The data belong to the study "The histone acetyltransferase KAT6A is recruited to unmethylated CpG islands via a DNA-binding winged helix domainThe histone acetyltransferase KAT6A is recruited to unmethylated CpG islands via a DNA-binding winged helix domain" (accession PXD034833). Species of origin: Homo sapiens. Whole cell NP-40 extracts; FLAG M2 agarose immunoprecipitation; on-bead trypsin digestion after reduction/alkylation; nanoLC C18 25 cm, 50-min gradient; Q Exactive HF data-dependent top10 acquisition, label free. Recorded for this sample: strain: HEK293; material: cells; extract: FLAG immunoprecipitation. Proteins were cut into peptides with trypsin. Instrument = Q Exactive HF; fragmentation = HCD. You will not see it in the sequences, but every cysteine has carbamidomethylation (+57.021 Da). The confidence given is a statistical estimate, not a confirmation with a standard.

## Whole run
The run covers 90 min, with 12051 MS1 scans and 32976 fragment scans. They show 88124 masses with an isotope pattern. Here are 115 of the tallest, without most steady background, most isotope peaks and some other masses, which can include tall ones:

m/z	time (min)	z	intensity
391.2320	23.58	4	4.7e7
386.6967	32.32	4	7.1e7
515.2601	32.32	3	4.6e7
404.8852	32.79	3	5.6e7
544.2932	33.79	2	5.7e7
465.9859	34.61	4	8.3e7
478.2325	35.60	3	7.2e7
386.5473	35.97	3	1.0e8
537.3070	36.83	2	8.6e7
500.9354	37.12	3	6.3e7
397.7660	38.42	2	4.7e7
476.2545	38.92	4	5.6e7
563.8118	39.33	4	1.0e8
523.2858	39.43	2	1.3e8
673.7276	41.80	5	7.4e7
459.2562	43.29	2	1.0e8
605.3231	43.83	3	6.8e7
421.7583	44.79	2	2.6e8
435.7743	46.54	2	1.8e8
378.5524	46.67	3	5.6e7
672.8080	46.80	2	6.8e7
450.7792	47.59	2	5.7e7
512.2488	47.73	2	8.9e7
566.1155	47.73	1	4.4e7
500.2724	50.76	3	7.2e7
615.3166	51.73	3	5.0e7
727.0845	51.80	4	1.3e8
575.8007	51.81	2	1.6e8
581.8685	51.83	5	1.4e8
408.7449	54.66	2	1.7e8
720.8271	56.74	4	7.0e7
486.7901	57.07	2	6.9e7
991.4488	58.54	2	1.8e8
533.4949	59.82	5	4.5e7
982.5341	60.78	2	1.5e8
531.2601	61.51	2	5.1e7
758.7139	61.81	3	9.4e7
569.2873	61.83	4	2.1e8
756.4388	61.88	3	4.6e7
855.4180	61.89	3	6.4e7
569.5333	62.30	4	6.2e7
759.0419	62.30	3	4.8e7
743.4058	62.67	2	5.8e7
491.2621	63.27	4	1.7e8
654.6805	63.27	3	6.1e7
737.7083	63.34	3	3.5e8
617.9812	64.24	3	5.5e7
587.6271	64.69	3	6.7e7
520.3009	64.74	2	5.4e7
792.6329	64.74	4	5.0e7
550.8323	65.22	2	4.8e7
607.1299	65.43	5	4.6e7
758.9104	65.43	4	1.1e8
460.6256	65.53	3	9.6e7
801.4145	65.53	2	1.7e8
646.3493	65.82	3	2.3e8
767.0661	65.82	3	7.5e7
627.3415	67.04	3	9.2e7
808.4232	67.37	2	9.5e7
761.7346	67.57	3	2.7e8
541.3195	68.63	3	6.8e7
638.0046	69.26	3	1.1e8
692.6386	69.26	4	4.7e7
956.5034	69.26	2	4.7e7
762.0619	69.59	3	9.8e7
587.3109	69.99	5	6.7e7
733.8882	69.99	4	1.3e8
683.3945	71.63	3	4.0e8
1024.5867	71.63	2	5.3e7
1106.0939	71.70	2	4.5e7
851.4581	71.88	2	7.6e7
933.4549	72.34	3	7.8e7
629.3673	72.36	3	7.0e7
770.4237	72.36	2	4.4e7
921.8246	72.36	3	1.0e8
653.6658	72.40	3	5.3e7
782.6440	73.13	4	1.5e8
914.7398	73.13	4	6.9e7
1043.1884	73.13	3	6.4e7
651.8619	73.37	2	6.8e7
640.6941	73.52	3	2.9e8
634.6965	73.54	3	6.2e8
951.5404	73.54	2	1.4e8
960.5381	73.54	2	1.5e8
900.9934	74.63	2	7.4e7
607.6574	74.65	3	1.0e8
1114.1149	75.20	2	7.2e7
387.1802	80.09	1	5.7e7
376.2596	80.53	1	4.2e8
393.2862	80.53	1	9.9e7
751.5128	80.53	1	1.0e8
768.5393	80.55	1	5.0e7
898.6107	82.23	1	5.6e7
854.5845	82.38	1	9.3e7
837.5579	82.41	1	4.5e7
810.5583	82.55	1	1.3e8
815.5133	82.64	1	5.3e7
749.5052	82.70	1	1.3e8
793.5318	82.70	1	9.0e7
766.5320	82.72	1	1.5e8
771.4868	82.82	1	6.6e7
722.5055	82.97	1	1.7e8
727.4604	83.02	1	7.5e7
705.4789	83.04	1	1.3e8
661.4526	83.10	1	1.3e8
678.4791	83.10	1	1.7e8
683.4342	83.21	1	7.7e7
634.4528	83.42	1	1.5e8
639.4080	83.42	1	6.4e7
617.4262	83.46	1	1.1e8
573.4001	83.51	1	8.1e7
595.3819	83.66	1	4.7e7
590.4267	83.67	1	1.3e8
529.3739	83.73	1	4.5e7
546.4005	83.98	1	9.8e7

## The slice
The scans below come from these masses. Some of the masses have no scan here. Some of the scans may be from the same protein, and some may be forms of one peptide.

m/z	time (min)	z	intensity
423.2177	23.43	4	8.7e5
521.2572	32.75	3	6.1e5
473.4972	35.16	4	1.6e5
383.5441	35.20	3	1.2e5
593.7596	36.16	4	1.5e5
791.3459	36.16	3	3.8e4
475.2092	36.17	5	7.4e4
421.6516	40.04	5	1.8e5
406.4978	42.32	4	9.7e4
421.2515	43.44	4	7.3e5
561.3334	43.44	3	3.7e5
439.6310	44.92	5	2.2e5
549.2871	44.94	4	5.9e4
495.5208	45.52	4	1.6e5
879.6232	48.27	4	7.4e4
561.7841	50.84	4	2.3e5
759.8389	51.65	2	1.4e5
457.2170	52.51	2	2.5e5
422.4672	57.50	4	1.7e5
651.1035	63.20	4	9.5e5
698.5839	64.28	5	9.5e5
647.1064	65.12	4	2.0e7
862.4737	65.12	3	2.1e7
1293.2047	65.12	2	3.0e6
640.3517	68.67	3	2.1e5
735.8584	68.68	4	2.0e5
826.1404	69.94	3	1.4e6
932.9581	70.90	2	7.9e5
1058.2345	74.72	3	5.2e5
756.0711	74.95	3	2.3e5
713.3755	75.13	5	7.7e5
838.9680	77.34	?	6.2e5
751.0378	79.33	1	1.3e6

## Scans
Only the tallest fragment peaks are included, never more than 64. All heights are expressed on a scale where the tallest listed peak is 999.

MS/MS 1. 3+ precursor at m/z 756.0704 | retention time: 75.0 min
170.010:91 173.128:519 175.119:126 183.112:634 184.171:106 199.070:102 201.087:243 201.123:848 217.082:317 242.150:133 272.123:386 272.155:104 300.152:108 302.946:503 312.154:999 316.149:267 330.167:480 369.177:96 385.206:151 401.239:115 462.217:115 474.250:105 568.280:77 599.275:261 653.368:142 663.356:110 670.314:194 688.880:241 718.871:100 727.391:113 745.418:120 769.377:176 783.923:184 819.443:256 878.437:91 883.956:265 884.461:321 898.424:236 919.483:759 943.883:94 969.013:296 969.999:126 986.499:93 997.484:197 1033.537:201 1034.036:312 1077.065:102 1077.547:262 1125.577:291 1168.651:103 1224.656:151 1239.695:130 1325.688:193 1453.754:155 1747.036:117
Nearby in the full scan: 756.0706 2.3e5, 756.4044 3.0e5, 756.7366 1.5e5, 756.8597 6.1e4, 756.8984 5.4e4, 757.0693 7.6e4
Fragment assignments: y5 462.217; y6 +H 599.275; y7 +A 670.314; y8 +V 769.377; y9 +E 898.424; y10 +V 997.484; y11 +K 1125.577; y12 +V 1224.656; y13 +T 1325.688; y13++ 663.356; y14 +Q 1453.754; y14++ 727.391; y15++ +I 783.923; y16++ +A 819.443; y17++ +E 883.956; y18++ +A 919.483; y19++ +V 969.013; y20++ +E 1033.537; y21++ +S 1077.065; b2 +LS 201.123; b3 +E 330.167; y14-NH3++ 718.871; b2-H2O 183.112; b3-H2O 312.154; a2 173.128; int(SE-H2O) 199.070; int(AE) 201.087; int(SE) 217.082; int(IQ) 242.150; int(AEA) 272.123; int(EVA) 300.152; int(SEV) 316.149; int(AEAI) 385.206; y17++ isotope 884.461; y20++ isotope 1034.036
Ranked matches:
#1 LSEVAEAIQTVKVEVAHISGGE (prob. 0.99)
Protein: Zinc finger and BTB domain-containing protein 11 (ZBTB11, O95625)

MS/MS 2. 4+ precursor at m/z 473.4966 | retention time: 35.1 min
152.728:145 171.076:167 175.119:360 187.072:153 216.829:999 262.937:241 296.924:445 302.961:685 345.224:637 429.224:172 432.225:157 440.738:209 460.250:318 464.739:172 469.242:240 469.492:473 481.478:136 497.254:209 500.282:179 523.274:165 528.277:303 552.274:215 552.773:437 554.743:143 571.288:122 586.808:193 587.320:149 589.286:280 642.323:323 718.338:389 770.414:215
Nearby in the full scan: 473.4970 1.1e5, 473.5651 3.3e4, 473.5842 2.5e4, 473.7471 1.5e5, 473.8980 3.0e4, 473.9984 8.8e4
Fragment assignments: y1 +R 175.119; y3 +GL 345.224; y4 +D 460.250; y5 +E 589.286; y6 +E 718.338; y8++ +FK 497.254; b4 528.277; b5 +N 642.323; b6 +K 770.414; b8++ +QF 523.274; b9++ +K 587.320; y5-H2O 571.288; y9-H2O++ 552.274; y9-NH3++ 552.773; b7-H2O++ 440.738; a4 500.282; p-NH3++++ 469.242; p-NH3++++ isotope 469.492
Ranked matches:
#1 LREENKQFKEEDGLR (prob. 0.99)
Protein: Vesicle-associated membrane protein-associated protein B/C (VAPB, O95292)

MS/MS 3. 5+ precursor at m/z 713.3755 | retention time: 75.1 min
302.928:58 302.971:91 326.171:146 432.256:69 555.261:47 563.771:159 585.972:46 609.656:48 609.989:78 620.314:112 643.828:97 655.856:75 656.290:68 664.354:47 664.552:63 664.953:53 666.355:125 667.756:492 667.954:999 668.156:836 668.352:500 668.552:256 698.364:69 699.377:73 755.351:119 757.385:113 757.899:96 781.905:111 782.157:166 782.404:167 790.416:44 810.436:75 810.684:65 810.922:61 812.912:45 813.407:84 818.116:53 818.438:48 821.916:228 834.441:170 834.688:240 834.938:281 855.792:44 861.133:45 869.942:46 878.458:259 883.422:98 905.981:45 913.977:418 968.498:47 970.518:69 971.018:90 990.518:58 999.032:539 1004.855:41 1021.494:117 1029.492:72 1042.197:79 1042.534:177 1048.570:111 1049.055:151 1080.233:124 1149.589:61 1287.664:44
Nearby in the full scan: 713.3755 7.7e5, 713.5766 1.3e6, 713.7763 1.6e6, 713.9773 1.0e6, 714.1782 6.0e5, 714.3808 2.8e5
Fragment assignments: y3 +KER 432.256; y8 1021.494; y9 +K 1149.589; y10++ +H 643.828; y12++ +NL 757.385; y13++ +E 821.916; y14++ +I 878.458; y14+++ 585.972; y15++ +A 913.977; y15+++ 609.656; y16++ +L 970.518; y17++ +G 999.032; y17+++ 666.355; y18++ +V 1048.570; y18+++ 699.377; y21+++ +KDL 818.116; y27+++ 1042.197; y29^5 +PL 667.756; b3 +DLP 326.171; b11++ 620.314; y13-H2O++ 812.912; y13-NH3++ 813.407; y14-NH3++ 869.942; y17-NH3++ 990.518; int(PLDSEN) 656.290; y15+++ isotope 609.989; y29^5 isotope 667.954; y29^5 2nd isotope 668.156; y29^5 3rd isotope 668.352; y16++ isotope 971.018; y27+++ isotope 1042.534
Ranked matches:
#1 DLPLDSENVQKDLVGLAIENLHKSEEMLKER (prob. 0.99)
Protein: Centrosome-associated protein 350 (CEP350, Q5VT06)

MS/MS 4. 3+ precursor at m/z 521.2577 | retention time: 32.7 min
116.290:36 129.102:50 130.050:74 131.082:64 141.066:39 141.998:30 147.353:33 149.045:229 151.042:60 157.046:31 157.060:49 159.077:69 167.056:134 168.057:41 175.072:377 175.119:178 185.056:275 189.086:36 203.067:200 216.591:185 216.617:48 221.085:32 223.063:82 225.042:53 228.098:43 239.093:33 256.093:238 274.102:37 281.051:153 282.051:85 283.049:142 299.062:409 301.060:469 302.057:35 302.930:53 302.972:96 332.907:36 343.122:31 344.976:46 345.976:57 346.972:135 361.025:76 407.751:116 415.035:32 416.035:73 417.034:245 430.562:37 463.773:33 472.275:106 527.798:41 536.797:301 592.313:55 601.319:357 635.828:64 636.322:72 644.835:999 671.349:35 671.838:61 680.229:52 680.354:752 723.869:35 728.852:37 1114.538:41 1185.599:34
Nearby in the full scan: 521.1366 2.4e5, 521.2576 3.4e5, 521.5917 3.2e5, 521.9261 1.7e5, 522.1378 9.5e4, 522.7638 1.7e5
Fragment assignments: y1 +R 175.119; y8++ 407.751; y9++ +E 472.275; y10++ +E 536.797; y11++ +E 601.319; y12++ +S 644.835; y13++ +A 680.354; y14++ +S 723.869; b2 +DS 203.067; b3 +A 274.102; y11-H2O++ 592.313; y12-H2O++ 635.828; y12-NH3++ 636.322; y13-H2O++ 671.349; y13-NH3++ 671.838; b2-H2O 185.056; b3-H2O 256.093; b4-H2O 343.122; a2 175.072; int(SA-CO) 131.082; int(SA-H2O) 141.066; int(SA) 159.077
Ranked matches:
#1 DSASEEEARVGAGKR (prob. 0.99)
Protein: Cell growth-regulating nucleolar protein (LYAR, Q9NX58)

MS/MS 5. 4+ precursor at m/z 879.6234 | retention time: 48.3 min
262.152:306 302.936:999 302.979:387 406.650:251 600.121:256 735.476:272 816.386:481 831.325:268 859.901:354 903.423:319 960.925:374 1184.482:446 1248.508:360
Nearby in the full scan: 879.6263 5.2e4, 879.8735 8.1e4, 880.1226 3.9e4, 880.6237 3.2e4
Fragment assignments: y2 +SR 262.152; y16++ 816.386; y17++ +S 859.901; y18++ +S 903.423; y19++ +D 960.925; y24++ 1248.508
Ranked matches:
#1 SMVEDLQSEESDEDDSSSGEEAAGKTNPGRDSR via the M+1 peak (prob. 0.60)
Protein: Protein ENL (MLLT1, Q03111), if the peptide is right

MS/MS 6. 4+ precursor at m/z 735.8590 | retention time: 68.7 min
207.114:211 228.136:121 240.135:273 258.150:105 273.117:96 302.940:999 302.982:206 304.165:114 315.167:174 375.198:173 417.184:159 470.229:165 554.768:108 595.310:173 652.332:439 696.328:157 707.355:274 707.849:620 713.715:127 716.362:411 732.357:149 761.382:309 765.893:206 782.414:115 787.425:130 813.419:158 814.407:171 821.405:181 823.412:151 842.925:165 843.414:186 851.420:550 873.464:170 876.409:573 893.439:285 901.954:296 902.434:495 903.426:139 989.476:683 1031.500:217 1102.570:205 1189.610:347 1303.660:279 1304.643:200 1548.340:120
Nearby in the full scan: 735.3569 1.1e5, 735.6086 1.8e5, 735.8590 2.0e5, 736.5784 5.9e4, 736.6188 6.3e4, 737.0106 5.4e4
Fragment assignments: y2 +ER 304.165; y3 +A 375.198; y6 +EEK 761.382; y7 +D 876.409; y9 +LL 1102.570; y10 +S 1189.610; y10++ 595.310; y11 +N 1303.660; y11++ 652.332; y12++ +Q 716.362; y13++ +V 765.893; y15++ +GN 851.420; y16++ +T 901.954; b2 +EK 258.150; b7 902.434; b8 +S 989.476; y12-H2O++ 707.355; y12-NH3++ 707.849; y14-NH3++ 814.407; y15-NH3++ 842.925; y16-NH3++ 893.439; b2-H2O 240.135; b4-H2O 470.229; int(VQ) 228.136; int(NSL) 315.167
Ranked matches:
#1 EKTEWLDSFTGNVQNSLLDEEKAER via the M+2 peak (prob. 0.99)
Protein: Centrosome-associated protein 350 (CEP350, Q5VT06)

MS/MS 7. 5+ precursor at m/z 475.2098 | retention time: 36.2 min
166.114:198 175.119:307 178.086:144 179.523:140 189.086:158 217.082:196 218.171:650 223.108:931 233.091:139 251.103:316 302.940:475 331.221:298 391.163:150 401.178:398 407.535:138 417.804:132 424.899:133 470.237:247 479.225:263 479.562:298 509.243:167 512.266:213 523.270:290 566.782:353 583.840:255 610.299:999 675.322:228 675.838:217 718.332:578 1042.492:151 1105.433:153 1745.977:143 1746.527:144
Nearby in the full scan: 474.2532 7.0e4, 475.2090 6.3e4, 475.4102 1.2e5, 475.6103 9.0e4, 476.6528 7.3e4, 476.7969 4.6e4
Fragment assignments: y1 +R 175.119; y2 +R 331.221; y2++ 166.114; y8++ 523.270; y9++ +S 566.782; y10++ +S 610.299; y12++ +SE 718.332; y12+++ 479.225; b2 +YS 251.103; b2-H2O 233.091; b4-H2O 391.163; a2 223.108; int(SE-CO) 189.086; int(SE) 217.082; y12+++ isotope 479.562
Ranked matches:
#1 YSASYDSYSESSGYKNHDRR (prob. 0.90)
Protein: Centrosome-associated protein 350 (CEP350, Q5VT06)

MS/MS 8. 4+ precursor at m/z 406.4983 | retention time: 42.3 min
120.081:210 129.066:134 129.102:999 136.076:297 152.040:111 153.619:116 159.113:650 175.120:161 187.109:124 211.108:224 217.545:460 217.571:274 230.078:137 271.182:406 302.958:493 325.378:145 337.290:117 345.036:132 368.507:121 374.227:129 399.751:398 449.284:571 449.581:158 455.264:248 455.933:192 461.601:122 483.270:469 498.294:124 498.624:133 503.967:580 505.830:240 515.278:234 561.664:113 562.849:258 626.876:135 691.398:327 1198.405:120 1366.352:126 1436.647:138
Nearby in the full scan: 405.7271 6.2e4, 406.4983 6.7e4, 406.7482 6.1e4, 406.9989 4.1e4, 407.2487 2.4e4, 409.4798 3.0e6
Fragment assignments: y1 +R 175.120; y4++ +LRP 271.182; y6++ +KE 399.751; y7++ +V 449.284; y8++ +L 505.830; y9++ +N 562.849; y10++ +Q 626.876; y11++ +E 691.398; y12+++ +K 503.967; int(QNLV) 455.264
Ranked matches:
#1 LKEQNLVKELRPR (prob. 0.99)
Protein: Protein HIRA (HIRA, P54198)

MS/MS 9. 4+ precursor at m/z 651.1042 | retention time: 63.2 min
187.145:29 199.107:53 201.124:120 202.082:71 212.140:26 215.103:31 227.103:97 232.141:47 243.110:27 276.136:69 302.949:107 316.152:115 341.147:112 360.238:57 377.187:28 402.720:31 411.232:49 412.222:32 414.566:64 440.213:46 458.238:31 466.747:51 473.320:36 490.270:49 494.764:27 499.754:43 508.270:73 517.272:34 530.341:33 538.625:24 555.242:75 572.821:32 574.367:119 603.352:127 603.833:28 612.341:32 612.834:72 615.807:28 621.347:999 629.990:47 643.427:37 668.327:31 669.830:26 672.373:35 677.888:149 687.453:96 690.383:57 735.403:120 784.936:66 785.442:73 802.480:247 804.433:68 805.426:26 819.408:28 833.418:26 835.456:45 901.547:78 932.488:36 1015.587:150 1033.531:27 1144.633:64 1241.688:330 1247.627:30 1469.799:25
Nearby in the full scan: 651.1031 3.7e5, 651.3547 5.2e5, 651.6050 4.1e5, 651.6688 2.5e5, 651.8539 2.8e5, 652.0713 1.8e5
Fragment assignments: y2 +GR 232.141; y3 +K 360.238; y4 +L 473.320; y5 +T 574.367; y6 +I 687.453; y7 +D 802.480; y8 +V 901.547; y9 +N 1015.587; y10 +E 1144.633; y10++ 572.821; y11 +P 1241.688; y11++ 621.347; y11+++ 414.566; y12++ +I 677.888; y13 +D 1469.799; y13++ 735.403; y14++ +V 784.936; y15++ +T 835.456; b2 +M(+15.99)K 276.136; b3 +T 377.187; b4 +I 490.270; b5 +L 603.352; b6 +S 690.383; b7 +N 804.433; b7++ 402.720; b8 +Q 932.488; b8++ 466.747; b9 +T 1033.531; b9++ 517.272; b11 +VD 1247.627; y11-H2O++ 612.341; y11-NH3++ 612.834; b2-CH4SO 212.140; b6-H2O 672.373; b8-NH3++ 458.238; b9-H2O++ 508.270; b11-NH3++ 615.807; int(PE-CO) 199.107; int(LS) 201.124; int(SN) 202.082; int(VD) 215.103; int(PE) 227.103; int(NQ) 243.110; int(TVD) 316.152; int(PEN) 341.147; int(PENV) 440.213; int(PENVD) 555.242; int(PENVDI) 668.327; y14++ isotope 785.442
Ranked matches:
#1 M(+15.99)KTILSNQTVDIPENVDITLKGR (prob. 0.99)
Protein: Large ribosomal subunit protein uL6 (RPL9, P32969)

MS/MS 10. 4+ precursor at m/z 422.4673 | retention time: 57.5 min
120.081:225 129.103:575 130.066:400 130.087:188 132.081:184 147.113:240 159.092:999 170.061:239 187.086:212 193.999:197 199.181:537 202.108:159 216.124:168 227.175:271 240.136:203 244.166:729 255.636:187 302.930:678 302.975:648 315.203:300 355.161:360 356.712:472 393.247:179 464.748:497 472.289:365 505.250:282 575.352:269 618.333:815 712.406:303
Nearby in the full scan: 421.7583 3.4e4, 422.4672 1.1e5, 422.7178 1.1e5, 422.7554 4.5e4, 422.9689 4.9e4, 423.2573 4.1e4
Fragment assignments: y1 +K 147.113; y2 +P 244.166; y3 +A 315.203; y5 +LF 575.352; y6 +H 712.406; y6++ 356.712; y8++ +SE 464.748; b3++ +EKD 187.086; y1-H2O 129.103; y1-NH3 130.087; b2-H2O 240.136; b3-H2O 355.161; imm F 120.081; imm W 159.092
Ranked matches:
#1 EKDLSWSEHLFAPK (prob. 0.99)
Protein: Centrosome-associated protein 350 (CEP350, Q5VT06)

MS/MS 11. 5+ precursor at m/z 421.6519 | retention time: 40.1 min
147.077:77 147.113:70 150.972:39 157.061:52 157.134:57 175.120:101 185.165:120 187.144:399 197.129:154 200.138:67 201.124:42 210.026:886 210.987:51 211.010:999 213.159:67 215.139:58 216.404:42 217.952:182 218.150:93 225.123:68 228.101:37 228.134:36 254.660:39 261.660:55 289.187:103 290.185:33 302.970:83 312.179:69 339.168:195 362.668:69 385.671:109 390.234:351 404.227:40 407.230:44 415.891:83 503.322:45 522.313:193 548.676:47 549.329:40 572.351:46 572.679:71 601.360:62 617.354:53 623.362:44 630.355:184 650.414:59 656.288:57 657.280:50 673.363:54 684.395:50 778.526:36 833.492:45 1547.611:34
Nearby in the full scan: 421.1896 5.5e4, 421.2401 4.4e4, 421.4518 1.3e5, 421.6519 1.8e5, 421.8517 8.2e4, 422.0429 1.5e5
Fragment assignments: y1 +R 175.120; y2 +H 312.179; y4 +PL 522.313; y4++ 261.660; y5 +T 623.362; y7 +PL 833.492; y11++ 650.414; y14+++ +SEK 548.676; y15+++ +A 572.351; y16+++ +S 601.360; b2 +TL 215.139; b13++ 684.395; b2-H2O 197.129; a2 187.144
Ranked matches:
#1 TLSSASEKPKIKPLTPLHR via the M+1 peak (prob. 0.99)
Protein: Centrosome-associated protein 350 (CEP350, Q5VT06)

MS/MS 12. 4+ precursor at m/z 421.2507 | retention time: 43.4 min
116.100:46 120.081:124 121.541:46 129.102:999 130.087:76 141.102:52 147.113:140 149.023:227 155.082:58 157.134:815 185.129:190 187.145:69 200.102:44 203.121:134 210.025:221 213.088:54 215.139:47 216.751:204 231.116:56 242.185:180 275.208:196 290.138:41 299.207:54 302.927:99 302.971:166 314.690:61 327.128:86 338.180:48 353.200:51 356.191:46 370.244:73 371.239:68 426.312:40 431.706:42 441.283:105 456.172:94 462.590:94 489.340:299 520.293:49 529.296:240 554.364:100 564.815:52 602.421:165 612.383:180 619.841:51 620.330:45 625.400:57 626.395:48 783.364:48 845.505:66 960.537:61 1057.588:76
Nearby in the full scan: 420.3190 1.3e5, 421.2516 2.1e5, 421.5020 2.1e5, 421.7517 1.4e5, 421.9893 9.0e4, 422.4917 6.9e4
Fragment assignments: y1 +K 147.113; y2 +K 275.208; y4 +TI 489.340; y5 +I 602.421; y7 +NE 845.505; y8 +D 960.537; y9 +P 1057.588; y9++ 529.296; y9+++ 353.200; y10++ +A 564.815; b2 +AI 185.129; b4 +LK 426.312; b5 +Q 554.364; b6 +A 625.400; y1-H2O 129.102; y1-NH3 130.087; y9-H2O++ 520.293; y11-H2O++ 619.841; y11-NH3++ 620.330; a2 157.134; int(IT-CO) 187.145; int(QA) 200.102; int(PD) 213.088; int(IT) 215.139; int(LK) 242.185; int(PDN) 327.128; int(LKQ) 370.244; int(LKQA) 441.283; int(PDNE) 456.172
Ranked matches:
#1 AILKQAPDNEITIKK (prob. 0.99)
Protein: Cell growth-regulating nucleolar protein (LYAR, Q9NX58)

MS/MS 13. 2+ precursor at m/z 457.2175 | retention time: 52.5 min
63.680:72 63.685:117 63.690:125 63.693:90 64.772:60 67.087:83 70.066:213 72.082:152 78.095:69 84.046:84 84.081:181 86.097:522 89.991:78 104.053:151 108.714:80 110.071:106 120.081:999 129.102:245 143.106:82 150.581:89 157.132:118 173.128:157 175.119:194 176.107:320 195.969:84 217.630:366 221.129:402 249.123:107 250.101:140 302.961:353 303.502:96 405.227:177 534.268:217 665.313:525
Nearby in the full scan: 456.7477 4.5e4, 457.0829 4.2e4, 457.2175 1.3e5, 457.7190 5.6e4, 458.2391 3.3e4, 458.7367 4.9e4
Fragment assignments: y1 +R 175.119; y3 +MV 405.227; y4 +E 534.268; y5 +M 665.313; b2 +FT 249.123; a2 221.129; imm V 72.082; imm E-H2O 84.046; imm M 104.053; imm F 120.081
Ranked matches:
#1 FTMEMVR (prob. 0.95)
Protein: Centrosome-associated protein 350 (CEP350, Q5VT06)

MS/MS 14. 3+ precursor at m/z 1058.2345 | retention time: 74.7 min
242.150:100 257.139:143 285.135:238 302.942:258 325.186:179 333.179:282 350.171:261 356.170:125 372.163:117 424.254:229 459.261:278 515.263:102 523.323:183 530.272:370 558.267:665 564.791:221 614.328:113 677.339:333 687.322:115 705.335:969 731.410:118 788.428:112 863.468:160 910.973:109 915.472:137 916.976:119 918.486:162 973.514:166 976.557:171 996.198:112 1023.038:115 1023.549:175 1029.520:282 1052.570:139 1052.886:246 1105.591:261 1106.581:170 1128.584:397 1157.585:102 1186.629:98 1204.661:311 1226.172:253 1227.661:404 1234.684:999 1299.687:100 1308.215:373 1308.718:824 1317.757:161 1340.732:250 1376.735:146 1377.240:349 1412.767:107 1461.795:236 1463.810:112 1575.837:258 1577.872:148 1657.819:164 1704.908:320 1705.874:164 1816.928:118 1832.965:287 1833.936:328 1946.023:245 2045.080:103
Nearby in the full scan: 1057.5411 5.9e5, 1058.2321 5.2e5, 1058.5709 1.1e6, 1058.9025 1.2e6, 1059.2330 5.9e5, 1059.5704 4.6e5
Fragment assignments: y3 +GEK 333.179; y7 863.468; y8 +I 976.557; y9 +E 1105.591; y10 +V 1204.661; y11 +L 1317.757; y13 +GS 1461.795; y13++ 731.410; y14 +N 1575.837; y14++ 788.428; y15 +E 1704.908; y16 +Q 1832.965; y16++ 916.976; y17 +I 1946.023; y17++ 973.514; y18 +V 2045.080; y18++ 1023.038; y22++ 1234.684; y23++ +F 1308.215; y24++ +H 1376.735; y26+++ +YA 996.198; b3 +SVY 350.171; b5 +AH 558.267; b6 +F 705.335; b8 +PI 915.472; b9 +N 1029.520; b9++ 515.263; b10 +V 1128.584; b10++ 564.791; b11 +V 1227.661; b11++ 614.328; b12 +I 1340.732; y22-NH3++ 1226.172; y23-NH3++ 1299.687; b6-H2O 687.322; a5 530.272; a6 677.339; p-NH3+++ 1052.570; int(IQ) 242.150; int(HF-CO) 257.139; int(HF) 285.135; int(PIN) 325.186; int(AHF) 356.170; int(YAH) 372.163; int(PINV) 424.254; int(PINVV) 523.323; y18++ isotope 1023.549; y23++ isotope 1308.718; y24++ isotope 1377.240
Ranked matches:
#1 SVYAHFPINVVIQENGSLVEIRNFLGEK (prob. 0.99)
Protein: Large ribosomal subunit protein uL6 (RPL9, P32969)

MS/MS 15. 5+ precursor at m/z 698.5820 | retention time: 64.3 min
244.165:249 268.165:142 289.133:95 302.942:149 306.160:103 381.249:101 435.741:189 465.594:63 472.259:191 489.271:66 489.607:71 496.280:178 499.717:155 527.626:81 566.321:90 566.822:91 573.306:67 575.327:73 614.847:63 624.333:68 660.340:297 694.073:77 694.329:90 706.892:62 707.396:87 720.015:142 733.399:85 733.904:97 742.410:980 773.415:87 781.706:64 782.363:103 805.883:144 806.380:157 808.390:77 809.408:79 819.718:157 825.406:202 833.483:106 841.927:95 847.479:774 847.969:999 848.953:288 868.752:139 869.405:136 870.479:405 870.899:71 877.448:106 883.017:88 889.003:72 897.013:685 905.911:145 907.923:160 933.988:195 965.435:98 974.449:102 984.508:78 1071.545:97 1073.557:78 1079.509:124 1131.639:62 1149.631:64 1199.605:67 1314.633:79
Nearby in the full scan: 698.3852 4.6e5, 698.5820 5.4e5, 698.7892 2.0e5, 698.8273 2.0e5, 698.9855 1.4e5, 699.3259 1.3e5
Fragment assignments: y2 +PK 244.165; y4 +PM 472.259; y5 +T 573.306; y6 +S 660.340; y7 +L 773.415; y8 +P 870.479; y8++ 435.741; y9 +N 984.508; y10 +S 1071.545; y11 +Q 1199.605; y12 +D 1314.633; b10 1131.639; b10++ 566.321; b11++ +P 614.847; b13++ +PS 706.892; b14++ +A 742.410; b15+++ +P 527.626; b16++ +L 847.479; b17++ +V 897.013; b14-H2O++ 733.399; b14-NH3++ 733.904; int(PGL) 268.165; int(APLV) 381.249; int(PGLLD) 496.280; int(PGLLDQ) 624.333; b10++ isotope 566.822; b13++ isotope 707.396
Ranked matches:
#1 KGPKRPQQPNPPSAPLVPGLLDQSNPLSTPMPK via the M+2 peak (prob. 0.98)
Protein: General transcription factor 3C polypeptide 2 (GTF3C2, Q8WUA4)

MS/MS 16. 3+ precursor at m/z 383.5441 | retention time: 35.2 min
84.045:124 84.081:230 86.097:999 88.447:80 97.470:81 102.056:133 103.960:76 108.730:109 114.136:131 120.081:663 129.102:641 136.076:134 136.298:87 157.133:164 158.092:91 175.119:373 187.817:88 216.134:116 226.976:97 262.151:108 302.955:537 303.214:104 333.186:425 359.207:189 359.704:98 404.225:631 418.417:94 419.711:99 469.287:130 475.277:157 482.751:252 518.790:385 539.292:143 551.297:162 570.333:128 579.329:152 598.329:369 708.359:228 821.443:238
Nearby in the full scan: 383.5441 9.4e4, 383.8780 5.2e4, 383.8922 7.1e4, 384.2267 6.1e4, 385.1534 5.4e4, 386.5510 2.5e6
Fragment assignments: y1 +R 175.119; y2 +S 262.151; y3 +A 333.186; y4 +A 404.225; y5 +F 551.297; y8++ +RQE 482.751; y9++ +L 539.292; b4 469.287; b5 +E 598.329; y1-NH3 158.092; a2 157.133; a5 570.333; imm E-H2O 84.045; imm L/I 86.097; imm E 102.056; imm F 120.081
Ranked matches:
#1 ALRQEFAASR (prob. 0.99)
Protein: Mitochondrial import inner membrane translocase subunit TIM16 (PAM16, Q9Y3D7) (or a close relative)

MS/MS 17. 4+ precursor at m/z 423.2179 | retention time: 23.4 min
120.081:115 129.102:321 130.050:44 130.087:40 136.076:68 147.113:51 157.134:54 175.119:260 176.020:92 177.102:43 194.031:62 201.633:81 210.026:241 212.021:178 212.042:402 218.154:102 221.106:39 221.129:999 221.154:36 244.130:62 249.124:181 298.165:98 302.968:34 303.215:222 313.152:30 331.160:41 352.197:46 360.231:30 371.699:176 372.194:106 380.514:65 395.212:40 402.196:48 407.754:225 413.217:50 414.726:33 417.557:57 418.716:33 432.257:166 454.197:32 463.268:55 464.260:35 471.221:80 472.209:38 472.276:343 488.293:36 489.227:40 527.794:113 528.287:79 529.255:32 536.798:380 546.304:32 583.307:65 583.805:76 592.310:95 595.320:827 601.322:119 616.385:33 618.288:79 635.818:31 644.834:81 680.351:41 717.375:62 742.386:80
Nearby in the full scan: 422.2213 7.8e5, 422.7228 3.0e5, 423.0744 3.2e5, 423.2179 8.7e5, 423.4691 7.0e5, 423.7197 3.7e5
Against scan 4, the neutral mass is about 128.09 Da heavier. Recurring here: scan 4's y1, y8++, y9++, y10++, y11++, y12++ and y13++. Shifted by that mass: scan 4's b2 to 331.160 (b3 here), b3 to 402.196 (b4 here).
Fragment assignments: y1 +R 175.119; y2 +K 303.215; y3 +G 360.231; y5 +GA 488.293; y8++ +ARV 407.754; y9++ +E 472.276; y10++ +E 536.798; y11++ +E 601.322; y12++ +S 644.834; y13++ +A 680.351; b2 +KD 244.130; b3 +S 331.160; b4 +A 402.196; b5 +S 489.227; y9-H2O++ 463.268; y10-H2O++ 527.794; y10-NH3++ 528.287; y11-H2O++ 592.310; b3-H2O 313.152; b5-H2O 471.221; b5-NH3 472.209; p-H2O++++ 418.716
Ranked matches:
#1 KDSASEEEARVGAGKR (prob. 0.99)
Protein: Cell growth-regulating nucleolar protein (LYAR, Q9NX58)

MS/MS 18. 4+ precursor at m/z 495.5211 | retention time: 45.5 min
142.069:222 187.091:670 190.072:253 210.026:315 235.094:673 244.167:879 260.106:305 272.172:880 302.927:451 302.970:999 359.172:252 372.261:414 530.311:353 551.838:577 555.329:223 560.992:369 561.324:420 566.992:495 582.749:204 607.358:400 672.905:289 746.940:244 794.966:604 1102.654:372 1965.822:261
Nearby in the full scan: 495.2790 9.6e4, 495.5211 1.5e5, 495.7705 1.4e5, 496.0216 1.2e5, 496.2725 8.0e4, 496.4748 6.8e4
Fragment assignments: y2 +PK 244.167; y3 +K 372.261; y10 1102.654; y10++ 551.838; y12++ +NK 672.905; y14++ +PF 794.966; y14+++ 530.311; a2 235.094; int(MQ) 260.106; int(PFN) 359.172
Ranked matches:
#1 MMQPFNKPSGTFIKKPK (prob. 0.90)
Protein: DBIRD complex subunit ZNF326 (ZNF326, Q5BKZ1)

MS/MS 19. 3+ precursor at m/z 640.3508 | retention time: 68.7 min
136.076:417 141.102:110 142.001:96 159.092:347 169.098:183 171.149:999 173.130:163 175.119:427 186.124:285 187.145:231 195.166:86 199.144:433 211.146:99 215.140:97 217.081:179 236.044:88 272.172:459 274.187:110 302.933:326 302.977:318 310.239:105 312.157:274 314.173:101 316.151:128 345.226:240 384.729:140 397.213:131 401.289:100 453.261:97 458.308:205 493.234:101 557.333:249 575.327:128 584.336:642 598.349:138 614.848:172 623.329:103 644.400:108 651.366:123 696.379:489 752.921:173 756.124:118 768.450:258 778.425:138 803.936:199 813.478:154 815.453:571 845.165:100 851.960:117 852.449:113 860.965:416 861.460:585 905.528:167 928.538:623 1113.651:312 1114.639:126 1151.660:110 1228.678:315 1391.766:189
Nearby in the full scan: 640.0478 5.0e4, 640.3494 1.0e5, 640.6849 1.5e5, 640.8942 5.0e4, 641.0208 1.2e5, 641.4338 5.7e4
Fragment assignments: y1 +R 175.119; y2 +V 274.187; y3 +A 345.226; y4 +L 458.308; y5 +W 644.400; y7 +GN 815.453; y8 +L 928.538; y10 +GK 1113.651; y10++ 557.333; y11 +D 1228.678; y11++ 614.848; y12 +Y 1391.766; y12++ 696.379; y13++ +L 752.921; y15++ +DT 860.965; b2 +VV 199.144; b3 +D 314.173; y15-H2O++ 851.960; y15-NH3++ 852.449; b4-H2O 397.213; a2 171.149; int(GK) 186.124; int(TL-CO) 187.145; int(TL) 215.140; int(DT) 217.081; int(VDT) 316.151; int(DTLY) 493.234; imm Y 136.076; imm W 159.092; y15++ isotope 861.460
Ranked matches:
#1 VVDTLYDGKLGNWLAVR (prob. 0.99)
Protein: Tight junction protein 2 (TJP2, Q9UDY2)

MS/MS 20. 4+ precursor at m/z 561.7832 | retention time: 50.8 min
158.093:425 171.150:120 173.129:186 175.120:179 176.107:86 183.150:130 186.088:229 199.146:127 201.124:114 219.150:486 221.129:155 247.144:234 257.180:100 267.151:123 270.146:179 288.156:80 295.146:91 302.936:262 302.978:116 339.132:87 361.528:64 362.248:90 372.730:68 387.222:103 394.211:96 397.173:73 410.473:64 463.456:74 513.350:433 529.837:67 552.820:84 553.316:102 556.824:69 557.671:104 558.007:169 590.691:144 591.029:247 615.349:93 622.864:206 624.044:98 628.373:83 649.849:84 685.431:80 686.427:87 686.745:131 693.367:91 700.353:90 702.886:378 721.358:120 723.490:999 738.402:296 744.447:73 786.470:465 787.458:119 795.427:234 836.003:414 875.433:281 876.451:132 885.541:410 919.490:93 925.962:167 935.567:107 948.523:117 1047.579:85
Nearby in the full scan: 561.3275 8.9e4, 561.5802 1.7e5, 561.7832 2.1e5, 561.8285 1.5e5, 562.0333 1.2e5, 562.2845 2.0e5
Fragment assignments: y6 744.447; y6++ 372.730; y9++ +SVK 529.837; y11++ +GE 622.864; y12++ +C 702.886; y13++ +A 738.402; y14++ +N 795.427; y15++ +C 875.433; y16++ +T 925.962; b2 +VF 247.144; b3 +F 394.211; a2 219.150
Ranked matches:
#1 VFFTCNACGESVKKIQVEK (prob. 0.99)
Protein: Cell growth-regulating nucleolar protein (LYAR, Q9NX58)

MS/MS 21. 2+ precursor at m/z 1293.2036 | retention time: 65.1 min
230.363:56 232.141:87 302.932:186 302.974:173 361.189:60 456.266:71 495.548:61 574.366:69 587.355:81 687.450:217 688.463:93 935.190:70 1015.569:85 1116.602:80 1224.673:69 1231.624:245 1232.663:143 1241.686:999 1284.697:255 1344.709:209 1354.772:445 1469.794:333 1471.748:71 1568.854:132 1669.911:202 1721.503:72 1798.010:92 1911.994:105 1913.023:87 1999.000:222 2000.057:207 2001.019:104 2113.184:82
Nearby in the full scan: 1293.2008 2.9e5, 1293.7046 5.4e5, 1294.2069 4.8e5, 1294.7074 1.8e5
Compared with scan 9, this peptide measures about 16.00 Da lighter. The peaks in common include that scan's y2, y5, y6, y11 and y13. Shifted by that mass: that scan's b3 to 361.189, b5 to 587.355, b11 to 1231.624.
Fragment assignments: y2 +GR 232.141; y5 +TLK 574.366; y6 +I 687.450; y11 1241.686; y12 +I 1354.772; y13 +D 1469.794; y14 +V 1568.854; y15 +T 1669.911; y17 +NQ 1911.994; b3 +MKT 361.189; b5 +IL 587.355; b10 1116.602; b11 +D 1231.624; b12 +I 1344.709; y11-NH3 1224.673; b4-H2O 456.266; p-NH3++ 1284.697
Ranked matches:
#1 MKTILSNQTVDIPENVDITLKGR (prob. 0.99)
Protein: Large ribosomal subunit protein uL6 (RPL9, P32969)

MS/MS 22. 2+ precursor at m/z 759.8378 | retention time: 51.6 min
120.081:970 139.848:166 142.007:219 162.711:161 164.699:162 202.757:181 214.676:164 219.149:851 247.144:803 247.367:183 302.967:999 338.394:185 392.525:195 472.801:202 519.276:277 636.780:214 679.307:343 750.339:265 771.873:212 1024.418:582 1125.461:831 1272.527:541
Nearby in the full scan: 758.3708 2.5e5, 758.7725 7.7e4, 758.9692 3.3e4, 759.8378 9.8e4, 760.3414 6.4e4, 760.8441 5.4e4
Fragment assignments: y5 519.276; y6 +C 679.307; y7 +A 750.339; y9 +CN 1024.418; y10 +T 1125.461; y11 +F 1272.527; y11++ 636.780; b2 +VF 247.144; a2 219.149; imm F 120.081
Ranked matches:
#1 VFFTCNACGESVK (prob. 0.99)
Protein: Cell growth-regulating nucleolar protein (LYAR, Q9NX58)

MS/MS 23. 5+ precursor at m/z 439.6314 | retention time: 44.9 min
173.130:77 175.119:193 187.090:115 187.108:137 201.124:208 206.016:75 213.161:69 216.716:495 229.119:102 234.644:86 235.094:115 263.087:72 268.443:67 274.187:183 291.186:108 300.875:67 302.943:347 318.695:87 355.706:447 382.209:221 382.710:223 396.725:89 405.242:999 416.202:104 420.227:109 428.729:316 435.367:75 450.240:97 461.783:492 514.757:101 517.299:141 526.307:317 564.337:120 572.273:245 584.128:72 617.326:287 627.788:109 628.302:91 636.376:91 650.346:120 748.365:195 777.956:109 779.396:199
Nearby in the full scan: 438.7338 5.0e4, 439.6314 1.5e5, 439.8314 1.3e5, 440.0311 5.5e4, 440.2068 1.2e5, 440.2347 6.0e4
Fragment assignments: y1 +R 175.119; y3++ +HR 234.644; y4++ +L 291.186; y5++ +E 355.706; y6++ +V 405.242; y7++ +L 461.783; y8++ +E 526.307; b4 450.240; b9++ 514.757; b10++ +D 572.273; y4-NH3 564.337; y6-NH3++ 396.725; y8-H2O++ 517.299; b11-H2O++ 627.788; int(VE-CO) 201.124; int(LV) 213.161; int(VE) 229.119
Ranked matches:
#1 KGTYDKAYTDELVELHRR (prob. 0.99)
Protein: Protein ENL (MLLT1, Q03111)

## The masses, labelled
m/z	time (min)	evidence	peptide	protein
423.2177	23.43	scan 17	KDSASEEEARVGAGKR	LYAR
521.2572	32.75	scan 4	DSASEEEARVGAGKR	LYAR
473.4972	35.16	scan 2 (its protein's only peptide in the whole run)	LREENKQFKEEDGLR	VAPB (rests on one peptide)
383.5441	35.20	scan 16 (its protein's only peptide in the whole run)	ALRQEFAASR	PAM16 (or a close relative) (rests on one peptide)
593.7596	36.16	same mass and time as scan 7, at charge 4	YSASYDSYSESSGYKNHDRR	CEP350
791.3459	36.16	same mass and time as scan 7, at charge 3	YSASYDSYSESSGYKNHDRR	CEP350
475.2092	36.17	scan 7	YSASYDSYSESSGYKNHDRR	CEP350
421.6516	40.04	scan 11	TLSSASEKPKIKPLTPLHR via the M+1 peak	CEP350
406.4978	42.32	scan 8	LKEQNLVKELRPR	HIRA
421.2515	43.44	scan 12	AILKQAPDNEITIKK	LYAR
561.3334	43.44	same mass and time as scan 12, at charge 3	AILKQAPDNEITIKK	LYAR
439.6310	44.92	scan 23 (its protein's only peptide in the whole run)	KGTYDKAYTDELVELHRR	MLLT1 (rests on one peptide)
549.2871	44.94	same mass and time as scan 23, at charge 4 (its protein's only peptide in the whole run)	KGTYDKAYTDELVELHRR	MLLT1 (rests on one peptide)
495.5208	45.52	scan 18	MMQPFNKPSGTFIKKPK	ZNF326
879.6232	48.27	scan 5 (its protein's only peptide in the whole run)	SMVEDLQSEESDEDDSSSGEEAAGKTNPGRDSR via the M+1 peak (uncertain)	MLLT1, if the peptide is right (rests on one peptide)
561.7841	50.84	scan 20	VFFTCNACGESVKKIQVEK	LYAR
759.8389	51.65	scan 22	VFFTCNACGESVK	LYAR
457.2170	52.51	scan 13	FTMEMVR	CEP350
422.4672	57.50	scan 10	EKDLSWSEHLFAPK	CEP350
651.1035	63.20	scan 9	M(+15.99)KTILSNQTVDIPENVDITLKGR	RPL9
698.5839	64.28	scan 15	KGPKRPQQPNPPSAPLVPGLLDQSNPLSTPMPK via the M+2 peak	GTF3C2
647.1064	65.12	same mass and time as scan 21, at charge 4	MKTILSNQTVDIPENVDITLKGR	RPL9
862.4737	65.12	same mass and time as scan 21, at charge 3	MKTILSNQTVDIPENVDITLKGR	RPL9
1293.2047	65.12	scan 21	MKTILSNQTVDIPENVDITLKGR	RPL9
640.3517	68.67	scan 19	VVDTLYDGKLGNWLAVR	TJP2
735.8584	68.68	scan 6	EKTEWLDSFTGNVQNSLLDEEKAER via the M+2 peak	CEP350
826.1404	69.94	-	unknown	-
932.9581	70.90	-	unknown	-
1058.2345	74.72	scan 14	SVYAHFPINVVIQENGSLVEIRNFLGEK	RPL9
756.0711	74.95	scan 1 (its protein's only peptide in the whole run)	LSEVAEAIQTVKVEVAHISGGE	ZBTB11 (rests on one peptide)
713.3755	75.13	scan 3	DLPLDSENVQKDLVGLAIENLHKSEEMLKER	CEP350
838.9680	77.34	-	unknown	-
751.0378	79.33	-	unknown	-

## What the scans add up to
- Scans 3, 6, 7, 10, 11 and 13: 6 peptides of Centrosome-associated protein 350 (CEP350, Q5VT06). These scans cover residues 1180-1204, 1522-1541, 1679-1685, 2124-2142, 2302-2332 and 2358-2371 of its 3117 residues.
- Scans 4, 12, 17, 20 and 22: 5 peptides of Cell growth-regulating nucleolar protein (LYAR, Q9NX58). These scans cover residues 2-20, 256-271 and 317-331 of its 379 residues.
- Scans 9, 14 and 21: 2 peptides of Large ribosomal subunit protein uL6 (RPL9, P32969). These scans cover residues 1-23 and 94-121 of its 192 residues.